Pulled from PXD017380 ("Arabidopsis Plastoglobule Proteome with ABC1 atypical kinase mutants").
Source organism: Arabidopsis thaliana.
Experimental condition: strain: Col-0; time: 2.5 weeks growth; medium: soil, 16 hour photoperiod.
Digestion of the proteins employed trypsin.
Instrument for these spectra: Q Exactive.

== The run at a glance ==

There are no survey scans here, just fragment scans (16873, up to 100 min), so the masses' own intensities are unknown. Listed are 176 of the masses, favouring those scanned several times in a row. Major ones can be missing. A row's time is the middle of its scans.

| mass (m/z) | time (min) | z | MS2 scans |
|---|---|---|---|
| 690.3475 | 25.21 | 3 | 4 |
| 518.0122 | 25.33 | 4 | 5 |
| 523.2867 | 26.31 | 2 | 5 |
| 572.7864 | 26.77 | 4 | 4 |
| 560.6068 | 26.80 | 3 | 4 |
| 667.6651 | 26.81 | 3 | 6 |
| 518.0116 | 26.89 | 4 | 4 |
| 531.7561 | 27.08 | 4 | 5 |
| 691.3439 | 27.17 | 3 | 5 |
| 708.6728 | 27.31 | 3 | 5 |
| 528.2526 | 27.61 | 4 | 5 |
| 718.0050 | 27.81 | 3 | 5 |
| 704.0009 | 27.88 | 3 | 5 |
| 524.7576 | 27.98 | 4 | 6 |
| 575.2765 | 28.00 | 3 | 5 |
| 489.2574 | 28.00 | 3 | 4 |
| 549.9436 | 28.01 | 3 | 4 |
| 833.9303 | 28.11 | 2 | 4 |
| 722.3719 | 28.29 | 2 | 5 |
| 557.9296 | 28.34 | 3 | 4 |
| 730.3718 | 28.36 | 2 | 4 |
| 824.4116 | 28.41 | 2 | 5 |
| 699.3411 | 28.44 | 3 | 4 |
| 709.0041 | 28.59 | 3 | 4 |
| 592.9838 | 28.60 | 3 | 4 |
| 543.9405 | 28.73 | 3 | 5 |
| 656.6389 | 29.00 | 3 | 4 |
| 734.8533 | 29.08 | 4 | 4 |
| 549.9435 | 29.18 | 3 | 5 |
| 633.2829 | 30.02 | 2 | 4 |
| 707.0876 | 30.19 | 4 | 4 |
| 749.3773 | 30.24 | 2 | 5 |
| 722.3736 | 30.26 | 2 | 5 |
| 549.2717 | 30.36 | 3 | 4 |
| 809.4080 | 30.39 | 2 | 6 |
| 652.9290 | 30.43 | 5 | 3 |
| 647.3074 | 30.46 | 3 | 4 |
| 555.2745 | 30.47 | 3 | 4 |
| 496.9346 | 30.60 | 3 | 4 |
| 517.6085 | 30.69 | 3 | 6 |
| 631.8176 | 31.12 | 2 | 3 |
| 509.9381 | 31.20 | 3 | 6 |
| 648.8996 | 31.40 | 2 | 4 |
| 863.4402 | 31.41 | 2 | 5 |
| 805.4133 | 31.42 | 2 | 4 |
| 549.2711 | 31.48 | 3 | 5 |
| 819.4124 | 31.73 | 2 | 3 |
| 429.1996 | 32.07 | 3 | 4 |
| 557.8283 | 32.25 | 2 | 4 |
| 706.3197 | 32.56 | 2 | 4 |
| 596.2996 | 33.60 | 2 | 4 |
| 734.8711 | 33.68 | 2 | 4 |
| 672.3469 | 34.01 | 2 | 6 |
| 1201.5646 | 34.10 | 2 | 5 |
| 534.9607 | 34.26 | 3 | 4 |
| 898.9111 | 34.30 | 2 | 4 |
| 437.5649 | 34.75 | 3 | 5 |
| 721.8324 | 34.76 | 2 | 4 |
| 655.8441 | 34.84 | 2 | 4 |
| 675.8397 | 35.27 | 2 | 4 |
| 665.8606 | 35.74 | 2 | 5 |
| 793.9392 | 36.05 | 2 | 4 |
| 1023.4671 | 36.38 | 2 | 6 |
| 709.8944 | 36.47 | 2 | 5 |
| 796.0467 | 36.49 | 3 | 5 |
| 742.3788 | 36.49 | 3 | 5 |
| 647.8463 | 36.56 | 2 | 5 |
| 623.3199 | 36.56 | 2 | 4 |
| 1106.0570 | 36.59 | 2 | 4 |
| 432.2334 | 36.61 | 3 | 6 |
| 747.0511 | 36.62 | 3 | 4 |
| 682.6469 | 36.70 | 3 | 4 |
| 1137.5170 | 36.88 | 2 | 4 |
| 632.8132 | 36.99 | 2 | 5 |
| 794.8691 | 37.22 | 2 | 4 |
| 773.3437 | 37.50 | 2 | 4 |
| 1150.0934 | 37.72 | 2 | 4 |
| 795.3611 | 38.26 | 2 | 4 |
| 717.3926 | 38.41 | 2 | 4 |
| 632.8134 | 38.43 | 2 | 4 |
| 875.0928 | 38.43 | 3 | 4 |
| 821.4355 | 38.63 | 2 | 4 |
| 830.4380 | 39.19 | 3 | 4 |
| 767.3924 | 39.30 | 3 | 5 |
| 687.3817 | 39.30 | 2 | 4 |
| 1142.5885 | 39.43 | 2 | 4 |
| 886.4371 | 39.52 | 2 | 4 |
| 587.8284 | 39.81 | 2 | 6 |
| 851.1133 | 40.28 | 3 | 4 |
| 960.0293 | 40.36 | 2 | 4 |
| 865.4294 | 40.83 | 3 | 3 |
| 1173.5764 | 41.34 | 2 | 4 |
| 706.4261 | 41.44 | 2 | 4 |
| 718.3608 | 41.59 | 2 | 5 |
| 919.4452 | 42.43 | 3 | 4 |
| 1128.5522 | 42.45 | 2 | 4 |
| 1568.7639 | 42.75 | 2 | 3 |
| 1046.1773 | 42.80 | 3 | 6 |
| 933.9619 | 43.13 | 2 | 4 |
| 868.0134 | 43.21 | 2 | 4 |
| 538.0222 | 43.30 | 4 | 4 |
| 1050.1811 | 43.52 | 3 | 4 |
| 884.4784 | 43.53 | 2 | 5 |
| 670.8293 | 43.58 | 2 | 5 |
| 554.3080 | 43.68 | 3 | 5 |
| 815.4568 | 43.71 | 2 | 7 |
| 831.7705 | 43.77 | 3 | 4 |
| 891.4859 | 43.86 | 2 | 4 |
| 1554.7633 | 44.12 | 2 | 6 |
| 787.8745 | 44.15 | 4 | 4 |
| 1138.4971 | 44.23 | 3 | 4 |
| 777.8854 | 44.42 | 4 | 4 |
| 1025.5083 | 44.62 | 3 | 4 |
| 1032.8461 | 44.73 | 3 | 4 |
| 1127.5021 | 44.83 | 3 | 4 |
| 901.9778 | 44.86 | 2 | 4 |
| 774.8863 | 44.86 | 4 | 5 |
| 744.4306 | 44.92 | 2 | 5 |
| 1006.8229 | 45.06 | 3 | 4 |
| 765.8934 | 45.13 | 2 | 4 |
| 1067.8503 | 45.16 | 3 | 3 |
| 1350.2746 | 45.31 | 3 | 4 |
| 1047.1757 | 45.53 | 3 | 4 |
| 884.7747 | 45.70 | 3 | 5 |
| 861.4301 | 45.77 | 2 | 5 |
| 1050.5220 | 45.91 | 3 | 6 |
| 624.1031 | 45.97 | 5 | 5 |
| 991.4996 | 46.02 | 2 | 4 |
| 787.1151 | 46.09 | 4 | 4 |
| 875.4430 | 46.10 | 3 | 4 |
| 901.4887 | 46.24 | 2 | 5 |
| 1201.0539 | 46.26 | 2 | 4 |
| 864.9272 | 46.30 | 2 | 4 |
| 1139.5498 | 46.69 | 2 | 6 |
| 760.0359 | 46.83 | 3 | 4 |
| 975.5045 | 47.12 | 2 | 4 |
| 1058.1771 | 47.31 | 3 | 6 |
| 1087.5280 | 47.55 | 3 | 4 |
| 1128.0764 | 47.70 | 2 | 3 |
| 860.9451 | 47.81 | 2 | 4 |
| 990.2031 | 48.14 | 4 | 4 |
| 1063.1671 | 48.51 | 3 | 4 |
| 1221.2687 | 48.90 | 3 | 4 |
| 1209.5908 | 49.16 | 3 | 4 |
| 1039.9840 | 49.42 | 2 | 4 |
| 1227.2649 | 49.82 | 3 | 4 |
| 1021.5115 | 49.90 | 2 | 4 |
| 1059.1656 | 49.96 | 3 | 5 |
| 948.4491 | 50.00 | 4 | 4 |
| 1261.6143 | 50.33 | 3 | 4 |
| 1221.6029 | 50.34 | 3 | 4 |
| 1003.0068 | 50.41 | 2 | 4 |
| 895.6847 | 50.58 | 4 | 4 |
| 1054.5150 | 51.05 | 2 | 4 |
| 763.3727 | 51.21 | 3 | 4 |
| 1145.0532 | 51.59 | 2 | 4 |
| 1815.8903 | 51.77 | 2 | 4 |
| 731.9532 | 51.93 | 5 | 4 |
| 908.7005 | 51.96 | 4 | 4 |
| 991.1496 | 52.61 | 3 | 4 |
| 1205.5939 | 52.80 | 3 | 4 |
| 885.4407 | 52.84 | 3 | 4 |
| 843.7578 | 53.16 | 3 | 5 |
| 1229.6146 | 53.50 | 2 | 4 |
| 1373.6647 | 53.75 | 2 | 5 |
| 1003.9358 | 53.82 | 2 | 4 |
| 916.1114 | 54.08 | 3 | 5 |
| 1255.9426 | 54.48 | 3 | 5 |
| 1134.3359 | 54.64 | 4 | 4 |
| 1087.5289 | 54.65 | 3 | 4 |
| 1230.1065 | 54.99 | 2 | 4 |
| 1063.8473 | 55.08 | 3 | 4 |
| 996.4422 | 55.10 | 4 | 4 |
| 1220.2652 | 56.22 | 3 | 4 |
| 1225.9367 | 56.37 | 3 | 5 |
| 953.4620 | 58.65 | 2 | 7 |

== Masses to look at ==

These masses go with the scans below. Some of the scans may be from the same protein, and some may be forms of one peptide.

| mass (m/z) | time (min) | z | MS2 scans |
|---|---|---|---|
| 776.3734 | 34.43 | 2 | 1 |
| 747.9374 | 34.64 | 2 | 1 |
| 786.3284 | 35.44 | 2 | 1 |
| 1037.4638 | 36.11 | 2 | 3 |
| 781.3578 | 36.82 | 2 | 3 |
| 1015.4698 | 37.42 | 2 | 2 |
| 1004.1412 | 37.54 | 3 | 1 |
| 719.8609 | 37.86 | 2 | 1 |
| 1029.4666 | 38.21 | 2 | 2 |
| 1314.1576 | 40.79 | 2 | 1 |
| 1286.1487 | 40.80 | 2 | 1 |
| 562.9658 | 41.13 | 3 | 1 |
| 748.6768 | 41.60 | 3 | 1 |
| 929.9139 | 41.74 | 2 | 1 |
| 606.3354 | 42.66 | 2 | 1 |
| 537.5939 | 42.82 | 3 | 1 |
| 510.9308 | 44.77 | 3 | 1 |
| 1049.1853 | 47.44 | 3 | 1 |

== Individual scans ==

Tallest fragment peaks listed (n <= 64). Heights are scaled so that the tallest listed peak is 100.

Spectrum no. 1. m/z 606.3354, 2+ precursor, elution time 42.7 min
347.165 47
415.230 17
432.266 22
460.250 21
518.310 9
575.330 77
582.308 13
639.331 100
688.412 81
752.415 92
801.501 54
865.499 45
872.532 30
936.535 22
Peptide call: GAFALIGFM(+15.99)LR
Confidence in the match: confident
Fragment assignments: {"582.31": "y4", "639.33": "y5", "752.42": "y6", "865.50": "y7", "936.54": "y8", "460.25": "b5", "518.31": "y4-CH4SO", "575.33": "y5-CH4SO", "688.41": "y6-CH4SO", "801.50": "y7-CH4SO", "872.53": "y8-CH4SO"}

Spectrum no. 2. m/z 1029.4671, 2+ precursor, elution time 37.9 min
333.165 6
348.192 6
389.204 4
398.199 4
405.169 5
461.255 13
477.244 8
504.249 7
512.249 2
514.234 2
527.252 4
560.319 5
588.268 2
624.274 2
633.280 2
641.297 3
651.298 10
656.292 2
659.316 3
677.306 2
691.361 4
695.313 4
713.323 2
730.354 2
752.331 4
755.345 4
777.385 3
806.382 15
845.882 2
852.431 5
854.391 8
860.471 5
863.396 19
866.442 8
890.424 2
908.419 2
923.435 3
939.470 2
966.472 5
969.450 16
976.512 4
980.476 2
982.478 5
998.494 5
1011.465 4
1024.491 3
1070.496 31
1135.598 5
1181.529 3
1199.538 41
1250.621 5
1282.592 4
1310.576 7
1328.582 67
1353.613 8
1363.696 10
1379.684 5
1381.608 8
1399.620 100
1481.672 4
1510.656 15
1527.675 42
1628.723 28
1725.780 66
Peptide call: AFNPTQAEETYS(+27.99)MVTANR
Confidence in the match: probable
Fragment assignments: {"560.32": "y5", "691.36": "y6", "806.38": "y7", "969.45": "y8", "1070.50": "y9", "1199.54": "y10", "1328.58": "y11", "1399.62": "y12", "1527.68": "y13", "1628.72": "y14", "1725.78": "y15", "863.40": "y15++", "659.32": "b6", "730.35": "b7", "1181.53": "y10-H2O", "1310.58": "y11-H2O", "1381.61": "y12-H2O", "1510.66": "y13-NH3", "755.35": "y13-H2O++", "854.39": "y15-H2O++", "514.23": "b5-NH3", "713.32": "b7-NH3", "527.25": "PTQAE internal", "656.29": "PTQAEE internal"}

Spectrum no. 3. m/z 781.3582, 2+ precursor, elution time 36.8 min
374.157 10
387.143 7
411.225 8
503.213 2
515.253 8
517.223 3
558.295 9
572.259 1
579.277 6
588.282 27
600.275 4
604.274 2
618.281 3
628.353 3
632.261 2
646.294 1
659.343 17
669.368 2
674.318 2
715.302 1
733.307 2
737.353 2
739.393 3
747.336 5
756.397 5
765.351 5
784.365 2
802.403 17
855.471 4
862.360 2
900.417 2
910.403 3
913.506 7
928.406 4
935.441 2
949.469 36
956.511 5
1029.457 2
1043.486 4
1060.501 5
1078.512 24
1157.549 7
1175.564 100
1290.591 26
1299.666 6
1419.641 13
Peptide call: AAEDPEFE(+14.02)TFYTK
Confidence in the match: probable
Fragment assignments: {"411.23": "y3", "558.30": "y4", "659.34": "y5", "802.40": "y6", "949.47": "y7", "1078.51": "y8", "1175.56": "y9", "588.28": "y9++", "1290.59": "y10", "1419.64": "y11", "1060.50": "y8-H2O", "1157.55": "y9-H2O", "579.28": "y9-H2O++", "618.28": "PEFE(+14.02)T internal", "765.35": "PEFE(+14.02)TF internal"}

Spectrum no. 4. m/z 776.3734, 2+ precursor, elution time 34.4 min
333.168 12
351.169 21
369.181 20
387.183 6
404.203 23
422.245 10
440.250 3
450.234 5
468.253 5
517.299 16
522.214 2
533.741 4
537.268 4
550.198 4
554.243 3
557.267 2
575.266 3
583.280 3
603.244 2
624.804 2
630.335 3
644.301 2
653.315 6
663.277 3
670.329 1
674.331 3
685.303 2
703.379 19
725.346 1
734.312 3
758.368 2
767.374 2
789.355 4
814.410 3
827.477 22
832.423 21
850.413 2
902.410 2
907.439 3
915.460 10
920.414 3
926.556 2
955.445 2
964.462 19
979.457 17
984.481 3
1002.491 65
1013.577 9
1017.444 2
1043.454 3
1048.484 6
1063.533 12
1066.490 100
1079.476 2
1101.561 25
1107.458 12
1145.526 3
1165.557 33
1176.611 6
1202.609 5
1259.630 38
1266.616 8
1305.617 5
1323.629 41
Peptide call: EVGTVSM(+15.99)EWLAGEK
Confidence in the match: confident
Fragment assignments: {"517.30": "y5", "703.38": "y6", "832.42": "y7", "979.46": "y8", "1066.49": "y9", "1165.56": "y10", "583.28": "y10++", "1266.62": "y11", "1323.63": "y12", "814.41": "y7-H2O", "915.46": "y8-CH4SO", "1002.49": "y9-CH4SO", "1048.48": "y9-H2O", "1101.56": "y10-CH4SO", "1202.61": "y11-CH4SO", "624.80": "y11-H2O++", "1259.63": "y12-CH4SO", "1305.62": "y12-H2O", "653.32": "y12-H2O++", "369.18": "b4-H2O", "1017.44": "b9-H2O", "767.37": "prec-H2O++", "550.20": "SM(+15.99)EW internal"}

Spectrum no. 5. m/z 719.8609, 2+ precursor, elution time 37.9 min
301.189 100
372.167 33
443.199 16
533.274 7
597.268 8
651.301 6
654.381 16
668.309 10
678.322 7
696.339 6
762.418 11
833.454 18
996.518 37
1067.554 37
Peptide call: NAWAYATNFVPGK
Confidence in the match: probable
Fragment assignments: {"301.19": "y3", "762.42": "y7", "833.45": "y8", "996.52": "y9", "1067.55": "y10", "372.17": "b3", "443.20": "b4"}

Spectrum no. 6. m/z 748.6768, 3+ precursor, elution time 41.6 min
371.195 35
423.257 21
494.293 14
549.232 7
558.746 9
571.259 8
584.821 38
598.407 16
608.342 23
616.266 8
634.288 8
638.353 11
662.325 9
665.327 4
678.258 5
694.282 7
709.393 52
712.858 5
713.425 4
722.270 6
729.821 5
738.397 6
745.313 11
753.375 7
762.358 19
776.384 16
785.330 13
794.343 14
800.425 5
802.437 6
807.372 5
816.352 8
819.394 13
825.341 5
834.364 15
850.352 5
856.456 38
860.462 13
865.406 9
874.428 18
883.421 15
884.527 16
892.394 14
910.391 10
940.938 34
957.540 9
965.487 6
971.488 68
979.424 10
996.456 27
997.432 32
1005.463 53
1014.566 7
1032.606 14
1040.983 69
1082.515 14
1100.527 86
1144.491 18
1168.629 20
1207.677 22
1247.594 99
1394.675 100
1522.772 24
Peptide call: YAEDQDKFFEDFTNAYIK
Confidence in the match: confident
Fragment assignments: {"423.26": "y3", "494.29": "y4", "608.34": "y5", "709.39": "y6", "856.46": "y7", "971.49": "y8", "1100.53": "y9", "1247.59": "y10", "1394.68": "y11", "1522.77": "y12", "819.39": "y13++", "883.42": "y14++", "940.94": "y15++", "1005.46": "y16++", "1040.98": "y17++", "722.27": "b6", "850.35": "b7", "997.43": "b8", "1144.49": "b9", "1082.52": "y9-H2O", "753.38": "y12-NH3++", "874.43": "y14-H2O++", "996.46": "y16-H2O++", "979.42": "b8-H2O"}

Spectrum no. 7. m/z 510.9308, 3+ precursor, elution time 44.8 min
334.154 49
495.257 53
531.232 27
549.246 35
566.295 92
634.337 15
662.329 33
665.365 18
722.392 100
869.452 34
Peptide call: FWSQIFGVAFSNK
Confidence in the match: confident
Fragment assignments: {"495.26": "y4", "566.30": "y5", "665.37": "y6", "722.39": "y7", "869.45": "y8", "334.15": "b2", "549.25": "b4", "662.33": "b5", "531.23": "b4-H2O", "634.34": "a5"}

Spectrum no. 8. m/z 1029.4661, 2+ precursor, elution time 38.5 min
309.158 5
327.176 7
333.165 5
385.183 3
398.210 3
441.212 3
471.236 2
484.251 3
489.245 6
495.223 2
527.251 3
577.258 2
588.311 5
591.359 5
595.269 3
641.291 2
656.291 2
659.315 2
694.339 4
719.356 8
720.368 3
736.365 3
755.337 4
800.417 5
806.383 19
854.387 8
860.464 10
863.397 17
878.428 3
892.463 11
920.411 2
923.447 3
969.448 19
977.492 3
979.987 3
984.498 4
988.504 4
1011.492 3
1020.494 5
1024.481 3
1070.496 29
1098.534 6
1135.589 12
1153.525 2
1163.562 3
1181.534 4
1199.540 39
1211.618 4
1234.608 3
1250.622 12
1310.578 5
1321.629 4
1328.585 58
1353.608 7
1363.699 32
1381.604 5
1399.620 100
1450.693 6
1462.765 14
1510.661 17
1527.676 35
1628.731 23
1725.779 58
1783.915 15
The same precursor as scan 2. A modification may sit on another residue here, which would move the fragments between the two sites. Shared peaks include that scan's y9, y10, y11, y12, y13, y14, y15 and y15++.
Peptide call: AFNPTQAEETYSMVT(+27.99)ANR
Confidence in the match: probable
Fragment assignments: {"489.25": "y4", "588.31": "y5", "719.36": "y6", "806.38": "y7", "969.45": "y8", "1070.50": "y9", "1199.54": "y10", "1328.59": "y11", "1399.62": "y12", "1527.68": "y13", "1628.73": "y14", "1725.78": "y15", "863.40": "y15++", "920.41": "y16++", "659.32": "b6", "471.24": "y4-H2O", "1181.53": "y10-H2O", "1310.58": "y11-H2O", "1381.60": "y12-H2O", "1510.66": "y13-NH3", "755.34": "y13-H2O++", "854.39": "y15-H2O++", "441.21": "NPTQ internal", "527.25": "PTQAE internal", "656.29": "PTQAEE internal"}

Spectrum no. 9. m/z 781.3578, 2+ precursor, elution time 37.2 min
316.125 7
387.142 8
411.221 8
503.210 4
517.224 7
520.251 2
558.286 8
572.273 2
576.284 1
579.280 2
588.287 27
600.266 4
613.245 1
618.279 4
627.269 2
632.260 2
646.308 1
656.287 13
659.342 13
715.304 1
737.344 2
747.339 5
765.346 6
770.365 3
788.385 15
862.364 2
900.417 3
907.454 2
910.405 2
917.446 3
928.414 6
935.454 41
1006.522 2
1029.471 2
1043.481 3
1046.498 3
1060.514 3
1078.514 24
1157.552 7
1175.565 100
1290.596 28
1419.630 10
The same precursor as scan 3 and at about the same time. A modification may sit on another residue here, which would move the fragments between the two sites. The peaks in common include scan 3's y3, y5, y8, y9, y9++, y10 and y11.
Peptide call: AAEDPE(+14.02)FETFYTK
Confidence in the match: probable
Fragment assignments: {"411.22": "y3", "659.34": "y5", "788.39": "y6", "935.45": "y7", "1078.51": "y8", "1175.57": "y9", "588.29": "y9++", "1290.60": "y10", "1419.63": "y11", "627.27": "b6", "917.45": "y7-H2O", "1157.55": "y9-H2O", "579.28": "y9-H2O++", "618.28": "PE(+14.02)FET internal", "765.35": "PE(+14.02)FETF internal"}

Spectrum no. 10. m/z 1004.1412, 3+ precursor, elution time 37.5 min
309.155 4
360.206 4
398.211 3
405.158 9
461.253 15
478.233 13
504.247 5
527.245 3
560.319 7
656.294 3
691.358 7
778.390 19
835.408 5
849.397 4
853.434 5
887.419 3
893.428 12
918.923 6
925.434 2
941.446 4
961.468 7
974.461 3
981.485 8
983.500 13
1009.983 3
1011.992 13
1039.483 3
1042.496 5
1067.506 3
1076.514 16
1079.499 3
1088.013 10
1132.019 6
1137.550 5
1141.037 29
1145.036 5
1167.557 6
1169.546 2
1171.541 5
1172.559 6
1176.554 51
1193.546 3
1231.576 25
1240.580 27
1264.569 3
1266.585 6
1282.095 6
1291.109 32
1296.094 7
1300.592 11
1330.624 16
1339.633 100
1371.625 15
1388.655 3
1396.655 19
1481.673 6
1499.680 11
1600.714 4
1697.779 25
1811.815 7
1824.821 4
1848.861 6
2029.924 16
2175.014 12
Peptide call: AFNPTQAEETYSM(+15.99)VTANRFWSQIFGV
Confidence in the match: likely
Other contenders: AFNPTQAEETYSMVTANRFW(+15.99)SQIFGV - unlikely
Positional isomers that this scan does not fully resolve.
Fragment assignments for the leading candidate: {"983.50": "y8", "961.47": "y16++", "1011.99": "y17++", "1076.51": "y18++", "1141.04": "y19++", "1176.55": "y20++", "1240.58": "y21++", "1291.11": "y22++", "1339.63": "y23++", "893.43": "y23+++", "1396.66": "y24++", "1067.51": "y18-H2O++", "1167.56": "y20-H2O++", "1231.58": "y21-H2O++", "1282.10": "y22-H2O++", "1330.62": "y23-H2O++", "527.25": "PTQAE internal", "656.29": "PTQAEE internal"}

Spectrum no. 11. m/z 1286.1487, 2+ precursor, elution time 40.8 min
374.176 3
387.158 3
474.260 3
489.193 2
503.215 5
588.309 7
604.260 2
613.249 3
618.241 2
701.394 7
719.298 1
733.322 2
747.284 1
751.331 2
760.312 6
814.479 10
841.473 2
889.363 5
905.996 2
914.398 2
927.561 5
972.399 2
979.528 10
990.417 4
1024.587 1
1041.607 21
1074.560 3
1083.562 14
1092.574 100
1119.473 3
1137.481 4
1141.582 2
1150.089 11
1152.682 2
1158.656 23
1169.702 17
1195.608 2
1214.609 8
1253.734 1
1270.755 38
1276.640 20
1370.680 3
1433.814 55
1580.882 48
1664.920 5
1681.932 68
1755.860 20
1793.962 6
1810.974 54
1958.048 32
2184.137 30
Peptide call: AAEDPEFETFYTKNILLNEGIR selected as M+1
Confidence in the match: confident
Fragment assignments: {"474.26": "y4", "588.31": "y5", "701.39": "y6", "814.48": "y7", "927.56": "y8", "1041.61": "y9", "1169.70": "y10", "1270.76": "y11", "1433.81": "y12", "1580.88": "y13", "1681.93": "y14", "841.47": "y14++", "1810.97": "y15", "906.00": "y15++", "1958.05": "y16", "979.53": "y16++", "2184.14": "y18", "1092.57": "y18++", "1150.09": "y19++", "1214.61": "y20++", "387.16": "b4", "613.25": "b6", "760.31": "b7", "889.36": "b8", "990.42": "b9", "1137.48": "b10", "1024.59": "y9-NH3", "1152.68": "y10-NH3", "1253.73": "y11-NH3", "1664.92": "y14-NH3", "1793.96": "y15-NH3", "1083.56": "y18-H2O++", "1141.58": "y19-NH3++", "972.40": "b9-H2O", "1119.47": "b10-H2O", "1276.64": "prec-H2O++", "503.22": "PEFE internal", "604.26": "PEFET internal", "751.33": "PEFETF internal"}

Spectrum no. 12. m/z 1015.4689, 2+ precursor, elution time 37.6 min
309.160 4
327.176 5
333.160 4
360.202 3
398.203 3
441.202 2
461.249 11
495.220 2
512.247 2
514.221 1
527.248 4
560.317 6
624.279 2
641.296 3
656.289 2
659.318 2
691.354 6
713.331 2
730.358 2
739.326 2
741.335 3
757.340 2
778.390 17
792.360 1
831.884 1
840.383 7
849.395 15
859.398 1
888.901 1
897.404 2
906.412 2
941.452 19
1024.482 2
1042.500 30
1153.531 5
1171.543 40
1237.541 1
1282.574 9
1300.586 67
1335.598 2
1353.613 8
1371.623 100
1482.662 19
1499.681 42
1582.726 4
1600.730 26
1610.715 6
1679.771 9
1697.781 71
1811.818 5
Relative to scan 8, this peptide measures about 27.99 Da lighter. The peaks in common include scan 8's b6. Shifted by that mass: scan 8's y4 to 461.25, y5 to 560.32, y6 to 691.35, y7 to 778.39, y8 to 941.45.
Peptide call: AFNPTQAEETYSMVTANR
Confidence in the match: confident
Fragment assignments: {"360.20": "y3", "461.25": "y4", "560.32": "y5", "691.35": "y6", "778.39": "y7", "941.45": "y8", "1042.50": "y9", "1171.54": "y10", "1300.59": "y11", "1371.62": "y12", "1499.68": "y13", "1600.73": "y14", "1697.78": "y15", "849.40": "y15++", "1811.82": "y16", "906.41": "y16++", "333.16": "b3", "659.32": "b6", "730.36": "b7", "859.40": "b8", "1024.48": "y9-H2O", "1153.53": "y10-H2O", "1282.57": "y11-H2O", "1353.61": "y12-H2O", "1482.66": "y13-NH3", "741.34": "y13-H2O++", "1582.73": "y14-H2O", "792.36": "y14-NH3++", "1679.77": "y15-H2O", "840.38": "y15-H2O++", "897.40": "y16-H2O++", "713.33": "b7-NH3", "398.20": "PTQA internal", "527.25": "PTQAE internal", "656.29": "PTQAEE internal"}

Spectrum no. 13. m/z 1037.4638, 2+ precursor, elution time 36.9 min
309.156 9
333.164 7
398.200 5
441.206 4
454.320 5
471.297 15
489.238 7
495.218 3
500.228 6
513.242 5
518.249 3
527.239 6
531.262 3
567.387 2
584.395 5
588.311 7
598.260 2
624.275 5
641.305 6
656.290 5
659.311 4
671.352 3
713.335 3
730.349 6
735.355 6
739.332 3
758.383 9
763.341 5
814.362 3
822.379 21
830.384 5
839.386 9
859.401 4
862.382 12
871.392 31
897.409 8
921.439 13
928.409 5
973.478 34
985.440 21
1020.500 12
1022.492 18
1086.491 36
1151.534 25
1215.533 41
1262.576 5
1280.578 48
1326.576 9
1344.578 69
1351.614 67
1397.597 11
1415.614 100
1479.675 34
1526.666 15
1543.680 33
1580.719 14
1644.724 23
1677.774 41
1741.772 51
Against scan 2, the neutral mass is about 15.99 Da heavier. Shared peaks include scan 2's b6 and b7. Moved by the same mass: that scan's y7 to 822.38, y8 to 985.44, y9 to 1086.49, y10 to 1215.53, y11 to 1344.58.
Peptide call: AFNPTQAEETYSM(+15.99)VT(+27.99)ANR
Confidence in the match: probable
Fragment assignments: {"489.24": "y4", "588.31": "y5", "735.36": "y6", "822.38": "y7", "985.44": "y8", "1086.49": "y9", "1215.53": "y10", "1344.58": "y11", "1415.61": "y12", "1543.68": "y13", "1644.72": "y14", "1741.77": "y15", "871.39": "y15++", "928.41": "y16++", "531.26": "b5", "659.31": "b6", "730.35": "b7", "859.40": "b8", "671.35": "y6-CH4SO", "758.38": "y7-CH4SO", "921.44": "y8-CH4SO", "1022.49": "y9-CH4SO", "1151.53": "y10-CH4SO", "1280.58": "y11-CH4SO", "1326.58": "y11-H2O", "1351.61": "y12-CH4SO", "1397.60": "y12-H2O", "1479.68": "y13-CH4SO", "1526.67": "y13-NH3", "763.34": "y13-H2O++", "1580.72": "y14-CH4SO", "814.36": "y14-NH3++", "1677.77": "y15-CH4SO", "839.39": "y15-CH4SO++", "862.38": "y15-H2O++", "513.24": "b5-H2O", "641.31": "b6-H2O", "713.34": "b7-NH3", "656.29": "PTQAEE internal"}

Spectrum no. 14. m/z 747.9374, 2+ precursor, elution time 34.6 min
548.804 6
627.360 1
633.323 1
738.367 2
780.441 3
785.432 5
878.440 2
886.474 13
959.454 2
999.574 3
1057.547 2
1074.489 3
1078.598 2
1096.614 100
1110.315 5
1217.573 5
Peptide call: LATIPITGTGINPAR
Confidence in the match: probable
Fragment assignments: {"627.36": "y6", "785.43": "y8", "886.47": "y9", "999.57": "y10", "1096.61": "y11", "548.80": "y11++", "1078.60": "y11-H2O"}

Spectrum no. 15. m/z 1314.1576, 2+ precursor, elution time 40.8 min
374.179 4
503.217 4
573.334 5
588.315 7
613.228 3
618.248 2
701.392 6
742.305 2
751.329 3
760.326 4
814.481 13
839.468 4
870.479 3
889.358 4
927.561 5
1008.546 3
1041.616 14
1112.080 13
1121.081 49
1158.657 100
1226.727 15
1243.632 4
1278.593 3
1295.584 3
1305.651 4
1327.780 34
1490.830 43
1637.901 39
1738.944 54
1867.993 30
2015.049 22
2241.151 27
Against scan 3, the neutral mass is about 1065.60 Da heavier. Moved by the same mass, divided by the ion's charge: that scan's y6 to 1867.99 (y15 here), y7 to 2015.05 (y16 here), y9 to 2241.15 (y18 here), y9++ to 1121.08 (y18++ here).
Peptide call: AAEDPEFETFYTK(+57.02)NILLNEGIR
Confidence in the match: probable
Fragment assignments: {"588.32": "y5", "701.39": "y6", "814.48": "y7", "927.56": "y8", "1041.62": "y9", "1226.73": "y10", "1327.78": "y11", "1490.83": "y12", "1637.90": "y13", "1738.94": "y14", "1867.99": "y15", "2015.05": "y16", "2241.15": "y18", "1121.08": "y18++", "760.33": "b7", "889.36": "b8", "1112.08": "y18-H2O++", "742.31": "b7-H2O", "1305.65": "prec-NH3++", "503.22": "PEFE internal", "751.33": "PEFETF internal"}

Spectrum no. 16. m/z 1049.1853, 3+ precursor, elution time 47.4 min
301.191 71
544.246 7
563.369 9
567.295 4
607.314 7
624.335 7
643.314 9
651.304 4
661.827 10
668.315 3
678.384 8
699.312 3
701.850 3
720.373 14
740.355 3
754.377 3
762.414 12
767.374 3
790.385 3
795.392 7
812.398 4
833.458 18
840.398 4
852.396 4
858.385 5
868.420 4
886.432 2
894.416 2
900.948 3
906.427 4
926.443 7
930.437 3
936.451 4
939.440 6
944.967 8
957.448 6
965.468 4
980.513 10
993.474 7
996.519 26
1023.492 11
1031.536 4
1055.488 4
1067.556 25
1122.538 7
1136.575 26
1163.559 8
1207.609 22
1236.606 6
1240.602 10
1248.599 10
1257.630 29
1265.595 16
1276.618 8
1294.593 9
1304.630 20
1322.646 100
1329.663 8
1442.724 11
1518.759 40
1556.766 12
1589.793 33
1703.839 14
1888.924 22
Relative to scan 5, this peptide measures about 1706.83 Da heavier. Shared peaks include that scan's y3, y7, y8, y9 and y10.
Peptide call: GPIENLFDHIADPVANNAW(+3.99)AYATNFVPGK
Confidence in the match: probable
Fragment assignments: {"301.19": "y3", "762.41": "y7", "833.46": "y8", "996.52": "y9", "1067.56": "y10", "1257.63": "y11", "1442.72": "y13", "1556.77": "y14", "624.34": "b6", "886.43": "b8", "1023.49": "b9", "1136.58": "b10", "1207.61": "b11", "1322.65": "b12", "661.83": "b12++", "1518.76": "b14", "1589.79": "b15", "795.39": "b15++", "1703.84": "b16", "1888.92": "b18", "944.97": "b18++", "1240.60": "y11-NH3", "607.31": "b6-NH3", "754.38": "b7-NH3", "868.42": "b8-H2O", "1304.63": "b12-H2O", "900.95": "b17-NH3++", "936.45": "b18-NH3++"}

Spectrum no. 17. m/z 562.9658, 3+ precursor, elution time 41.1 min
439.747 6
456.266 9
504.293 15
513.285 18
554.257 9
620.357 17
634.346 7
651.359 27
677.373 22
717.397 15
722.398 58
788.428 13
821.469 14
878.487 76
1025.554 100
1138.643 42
Compared with scan 7, the neutral mass is about 156.10 Da heavier. Shifted by that mass: that scan's y4 to 651.36 (y5 here), y5 to 722.40 (y6 here), y6 to 821.47 (y7 here), y7 to 878.49 (y8 here), y8 to 1025.55 (y9 here).
Peptide call: FWSQIFGVAFSNKR
Confidence in the match: confident
Fragment assignments: {"504.29": "y4", "651.36": "y5", "722.40": "y6", "821.47": "y7", "878.49": "y8", "439.75": "y8++", "1025.55": "y9", "513.29": "y9++", "1138.64": "y10", "677.37": "y12++", "634.35": "y5-NH3"}

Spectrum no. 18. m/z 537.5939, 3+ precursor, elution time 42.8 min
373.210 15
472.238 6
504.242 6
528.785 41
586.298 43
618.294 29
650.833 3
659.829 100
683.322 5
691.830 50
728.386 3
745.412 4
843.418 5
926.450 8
Peptide call: DLFDIM(+15.99)DDWLRR
Confidence in the match: probable
Fragment assignments: {"745.41": "y5", "373.21": "y5++", "504.24": "y7++", "618.29": "y9++", "691.83": "y10++", "728.39": "y5-NH3", "843.42": "y6-NH3", "472.24": "y7-CH4SO++", "586.30": "y9-CH4SO++", "659.83": "y10-CH4SO++", "683.32": "y10-NH3++"}

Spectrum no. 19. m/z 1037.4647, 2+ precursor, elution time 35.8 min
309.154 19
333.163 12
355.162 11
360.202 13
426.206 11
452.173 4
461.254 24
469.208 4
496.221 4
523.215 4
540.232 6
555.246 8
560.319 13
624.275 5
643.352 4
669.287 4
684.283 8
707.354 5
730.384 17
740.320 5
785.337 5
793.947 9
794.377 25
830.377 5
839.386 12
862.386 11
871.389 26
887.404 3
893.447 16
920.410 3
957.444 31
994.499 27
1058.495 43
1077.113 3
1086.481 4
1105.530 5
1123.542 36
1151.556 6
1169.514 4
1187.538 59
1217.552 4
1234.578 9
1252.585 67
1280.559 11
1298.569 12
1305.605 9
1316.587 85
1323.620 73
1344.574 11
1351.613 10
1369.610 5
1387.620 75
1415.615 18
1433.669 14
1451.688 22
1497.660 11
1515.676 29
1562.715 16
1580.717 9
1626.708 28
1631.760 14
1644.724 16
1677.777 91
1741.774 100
Same precursor as scan 13. A modification may sit on another residue here, which would move the fragments between the two sites. Shared peaks include that scan's y14, y15 and y15++.
Peptide call: AFNPT(+27.99)QAEETYSM(+15.99)VTANR
Confidence in the match: probable
Fragment assignments: {"360.20": "y3", "461.25": "y4", "560.32": "y5", "707.35": "y6", "794.38": "y7", "957.44": "y8", "1058.50": "y9", "1187.54": "y10", "1316.59": "y11", "1387.62": "y12", "1515.68": "y13", "1644.72": "y14", "1741.77": "y15", "871.39": "y15++", "887.40": "b8", "1280.56": "b11", "643.35": "y6-CH4SO", "730.38": "y7-CH4SO", "893.45": "y8-CH4SO", "994.50": "y9-CH4SO", "1123.54": "y10-CH4SO", "1169.51": "y10-H2O", "1252.59": "y11-CH4SO", "1298.57": "y11-H2O", "1323.62": "y12-CH4SO", "1369.61": "y12-H2O", "1451.69": "y13-CH4SO", "1497.66": "y13-H2O", "1580.72": "y14-CH4SO", "1626.71": "y14-H2O", "1677.78": "y15-CH4SO", "862.39": "y15-H2O++", "355.16": "PT(+27.99)Q internal", "469.21": "NPT(+27.99)Q internal", "555.25": "PT(+27.99)QAE internal", "684.28": "PT(+27.99)QAEE internal"}

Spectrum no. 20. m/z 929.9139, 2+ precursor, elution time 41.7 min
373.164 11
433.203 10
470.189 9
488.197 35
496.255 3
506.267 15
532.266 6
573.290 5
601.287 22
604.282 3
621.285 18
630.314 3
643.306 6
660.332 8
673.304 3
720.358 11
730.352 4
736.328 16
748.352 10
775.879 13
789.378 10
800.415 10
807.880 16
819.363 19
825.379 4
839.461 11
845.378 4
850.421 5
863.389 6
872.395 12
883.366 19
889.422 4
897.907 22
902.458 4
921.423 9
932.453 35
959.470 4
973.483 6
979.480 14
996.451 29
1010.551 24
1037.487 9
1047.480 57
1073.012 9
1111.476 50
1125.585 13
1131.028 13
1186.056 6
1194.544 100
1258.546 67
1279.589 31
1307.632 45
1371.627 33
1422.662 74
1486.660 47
Peptide call: DEKDLFDIM(+15.99)DDW(+31.99)LR
Confidence in the match: probable
Fragment assignments: {"506.27": "y3", "736.33": "y5", "883.37": "y6", "996.45": "y7", "1111.48": "y8", "1258.55": "y9", "1371.63": "y10", "1486.66": "y11", "807.88": "y12++", "872.40": "y13++", "488.20": "b4", "601.29": "b5", "748.35": "b6", "863.39": "b7", "604.28": "y4-NH3", "819.36": "y6-CH4SO", "932.45": "y7-CH4SO", "1047.48": "y8-CH4SO", "1194.54": "y9-CH4SO", "1307.63": "y10-CH4SO", "1422.66": "y11-CH4SO", "775.88": "y12-CH4SO++", "470.19": "b4-H2O", "730.35": "b6-H2O", "845.38": "b7-H2O", "573.29": "a5", "720.36": "a6"}

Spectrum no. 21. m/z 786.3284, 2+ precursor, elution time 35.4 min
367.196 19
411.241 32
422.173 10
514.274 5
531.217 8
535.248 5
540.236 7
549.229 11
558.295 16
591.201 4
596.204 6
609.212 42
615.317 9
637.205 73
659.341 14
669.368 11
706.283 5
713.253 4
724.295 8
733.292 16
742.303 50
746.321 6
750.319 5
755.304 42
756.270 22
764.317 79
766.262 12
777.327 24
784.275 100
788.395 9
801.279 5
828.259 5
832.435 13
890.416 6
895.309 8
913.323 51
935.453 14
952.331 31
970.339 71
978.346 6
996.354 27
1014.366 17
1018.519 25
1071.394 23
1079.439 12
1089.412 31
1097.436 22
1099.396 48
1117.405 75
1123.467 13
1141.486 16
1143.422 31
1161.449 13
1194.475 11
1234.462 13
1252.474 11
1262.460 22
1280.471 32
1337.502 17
Peptide call: AAEDPEFETFYTK plus an aluminium ion in place of three protons (+23.958 Da), site not determined
Confidence in the match: possible
Fragment assignments: {"558.30": "y4", "659.34": "y5", "788.40": "y6", "935.45": "y7", "637.21": "b6", "784.28": "b7", "913.32": "b8", "1014.37": "b9", "1161.45": "b10", "706.28": "y11-H2O++", "742.30": "y12-NH3++", "766.26": "b7-H2O", "895.31": "b8-H2O", "996.35": "b9-H2O", "1143.42": "b10-H2O", "609.21": "a6", "777.33": "prec-H2O++"}

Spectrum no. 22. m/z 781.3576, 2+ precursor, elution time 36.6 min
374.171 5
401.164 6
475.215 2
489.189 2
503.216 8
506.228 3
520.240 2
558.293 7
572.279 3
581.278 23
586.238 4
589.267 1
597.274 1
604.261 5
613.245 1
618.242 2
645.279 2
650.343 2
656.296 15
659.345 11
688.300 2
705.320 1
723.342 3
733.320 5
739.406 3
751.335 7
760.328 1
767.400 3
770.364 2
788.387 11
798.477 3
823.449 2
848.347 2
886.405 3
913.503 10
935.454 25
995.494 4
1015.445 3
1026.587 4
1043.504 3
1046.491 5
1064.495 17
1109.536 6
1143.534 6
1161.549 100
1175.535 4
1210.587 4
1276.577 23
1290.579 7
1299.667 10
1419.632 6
The same precursor as scan 9. A modification may sit on another residue here, which would move the fragments between the two sites. The peaks in common include that scan's y5, y6, y7 and y11.
Peptide call: AAE(+14.02)DPEFETFYTK
Confidence in the match: likely
Other contenders: AAED(+14.02)PEFETFYTK - unlikely
Positional isomers that this scan does not fully resolve.
Fragment assignments for the leading candidate: {"558.29": "y4", "659.35": "y5", "788.39": "y6", "935.45": "y7", "1064.50": "y8", "1161.55": "y9", "581.28": "y9++", "1276.58": "y10", "1419.63": "y11", "401.16": "b4", "1046.49": "y8-H2O", "1143.53": "y9-H2O", "374.17": "PEF internal", "503.22": "PEFE internal", "604.26": "PEFET internal", "751.34": "PEFETF internal"}

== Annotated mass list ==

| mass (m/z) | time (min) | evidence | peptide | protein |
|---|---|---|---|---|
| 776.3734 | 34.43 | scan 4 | EVGTVSM(+15.99)EWLAGEK | MPH1 |
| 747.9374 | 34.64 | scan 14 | LATIPITGTGINPAR | PIP2-1 (or a close relative) |
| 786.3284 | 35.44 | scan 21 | AAEDPEFETFYTK with an aluminium ion in place of three protons (+23.958 Da); the site is not settled (only a guess) | psbD, if the peptide is right |
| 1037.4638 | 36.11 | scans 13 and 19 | AFNPT(+27.99)QAEETYSM(+15.99)VTANR | psbD |
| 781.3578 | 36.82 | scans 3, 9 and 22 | AAEDPE(+14.02)FETFYTK | psbD |
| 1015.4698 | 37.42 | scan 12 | AFNPTQAEETYSMVTANR | psbD |
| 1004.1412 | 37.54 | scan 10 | AFNPTQAEETYSM(+15.99)VTANRFWSQIFGV (site uncertain) | psbD |
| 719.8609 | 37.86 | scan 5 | NAWAYATNFVPGK | LHCB2.4 |
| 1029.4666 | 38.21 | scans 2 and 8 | AFNPTQAEETYS(+27.99)MVTANR | psbD |
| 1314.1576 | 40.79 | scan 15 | AAEDPEFETFYTK(+57.02)NILLNEGIR | psbD |
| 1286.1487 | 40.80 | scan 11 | AAEDPEFETFYTKNILLNEGIR selected as M+1 | psbD |
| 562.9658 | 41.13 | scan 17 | FWSQIFGVAFSNKR | psbD |
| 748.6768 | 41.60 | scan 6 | YAEDQDKFFEDFTNAYIK | APX6 |
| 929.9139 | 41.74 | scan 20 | DEKDLFDIM(+15.99)DDW(+31.99)LR | psbD |
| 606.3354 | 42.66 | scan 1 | GAFALIGFM(+15.99)LR | psbD |
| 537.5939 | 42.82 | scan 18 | DLFDIM(+15.99)DDWLRR | psbD |
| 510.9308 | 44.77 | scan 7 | FWSQIFGVAFSNK | psbD |
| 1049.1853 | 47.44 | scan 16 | GPIENLFDHIADPVANNAW(+3.99)AYATNFVPGK | LHCB2.4 |

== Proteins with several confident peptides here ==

- Scans 1, 2, 3, 7, 8, 9, 10, 11, 12, 13, 15, 17, 18, 19, 20 and 22: 9 peptides of Photosystem II D2 protein (psbD, P56761). These scans cover residues 11-25, 119-129, 235-266 and 306-327 of its 353 residues. Scan 21 may belong here too.
- Scans 5 and 16: 2 peptides of Chlorophyll a-b binding protein 2.4, chloroplastic (LHCB2.4, Q9XF87). These scans cover residues 238-266 of its 266 residues.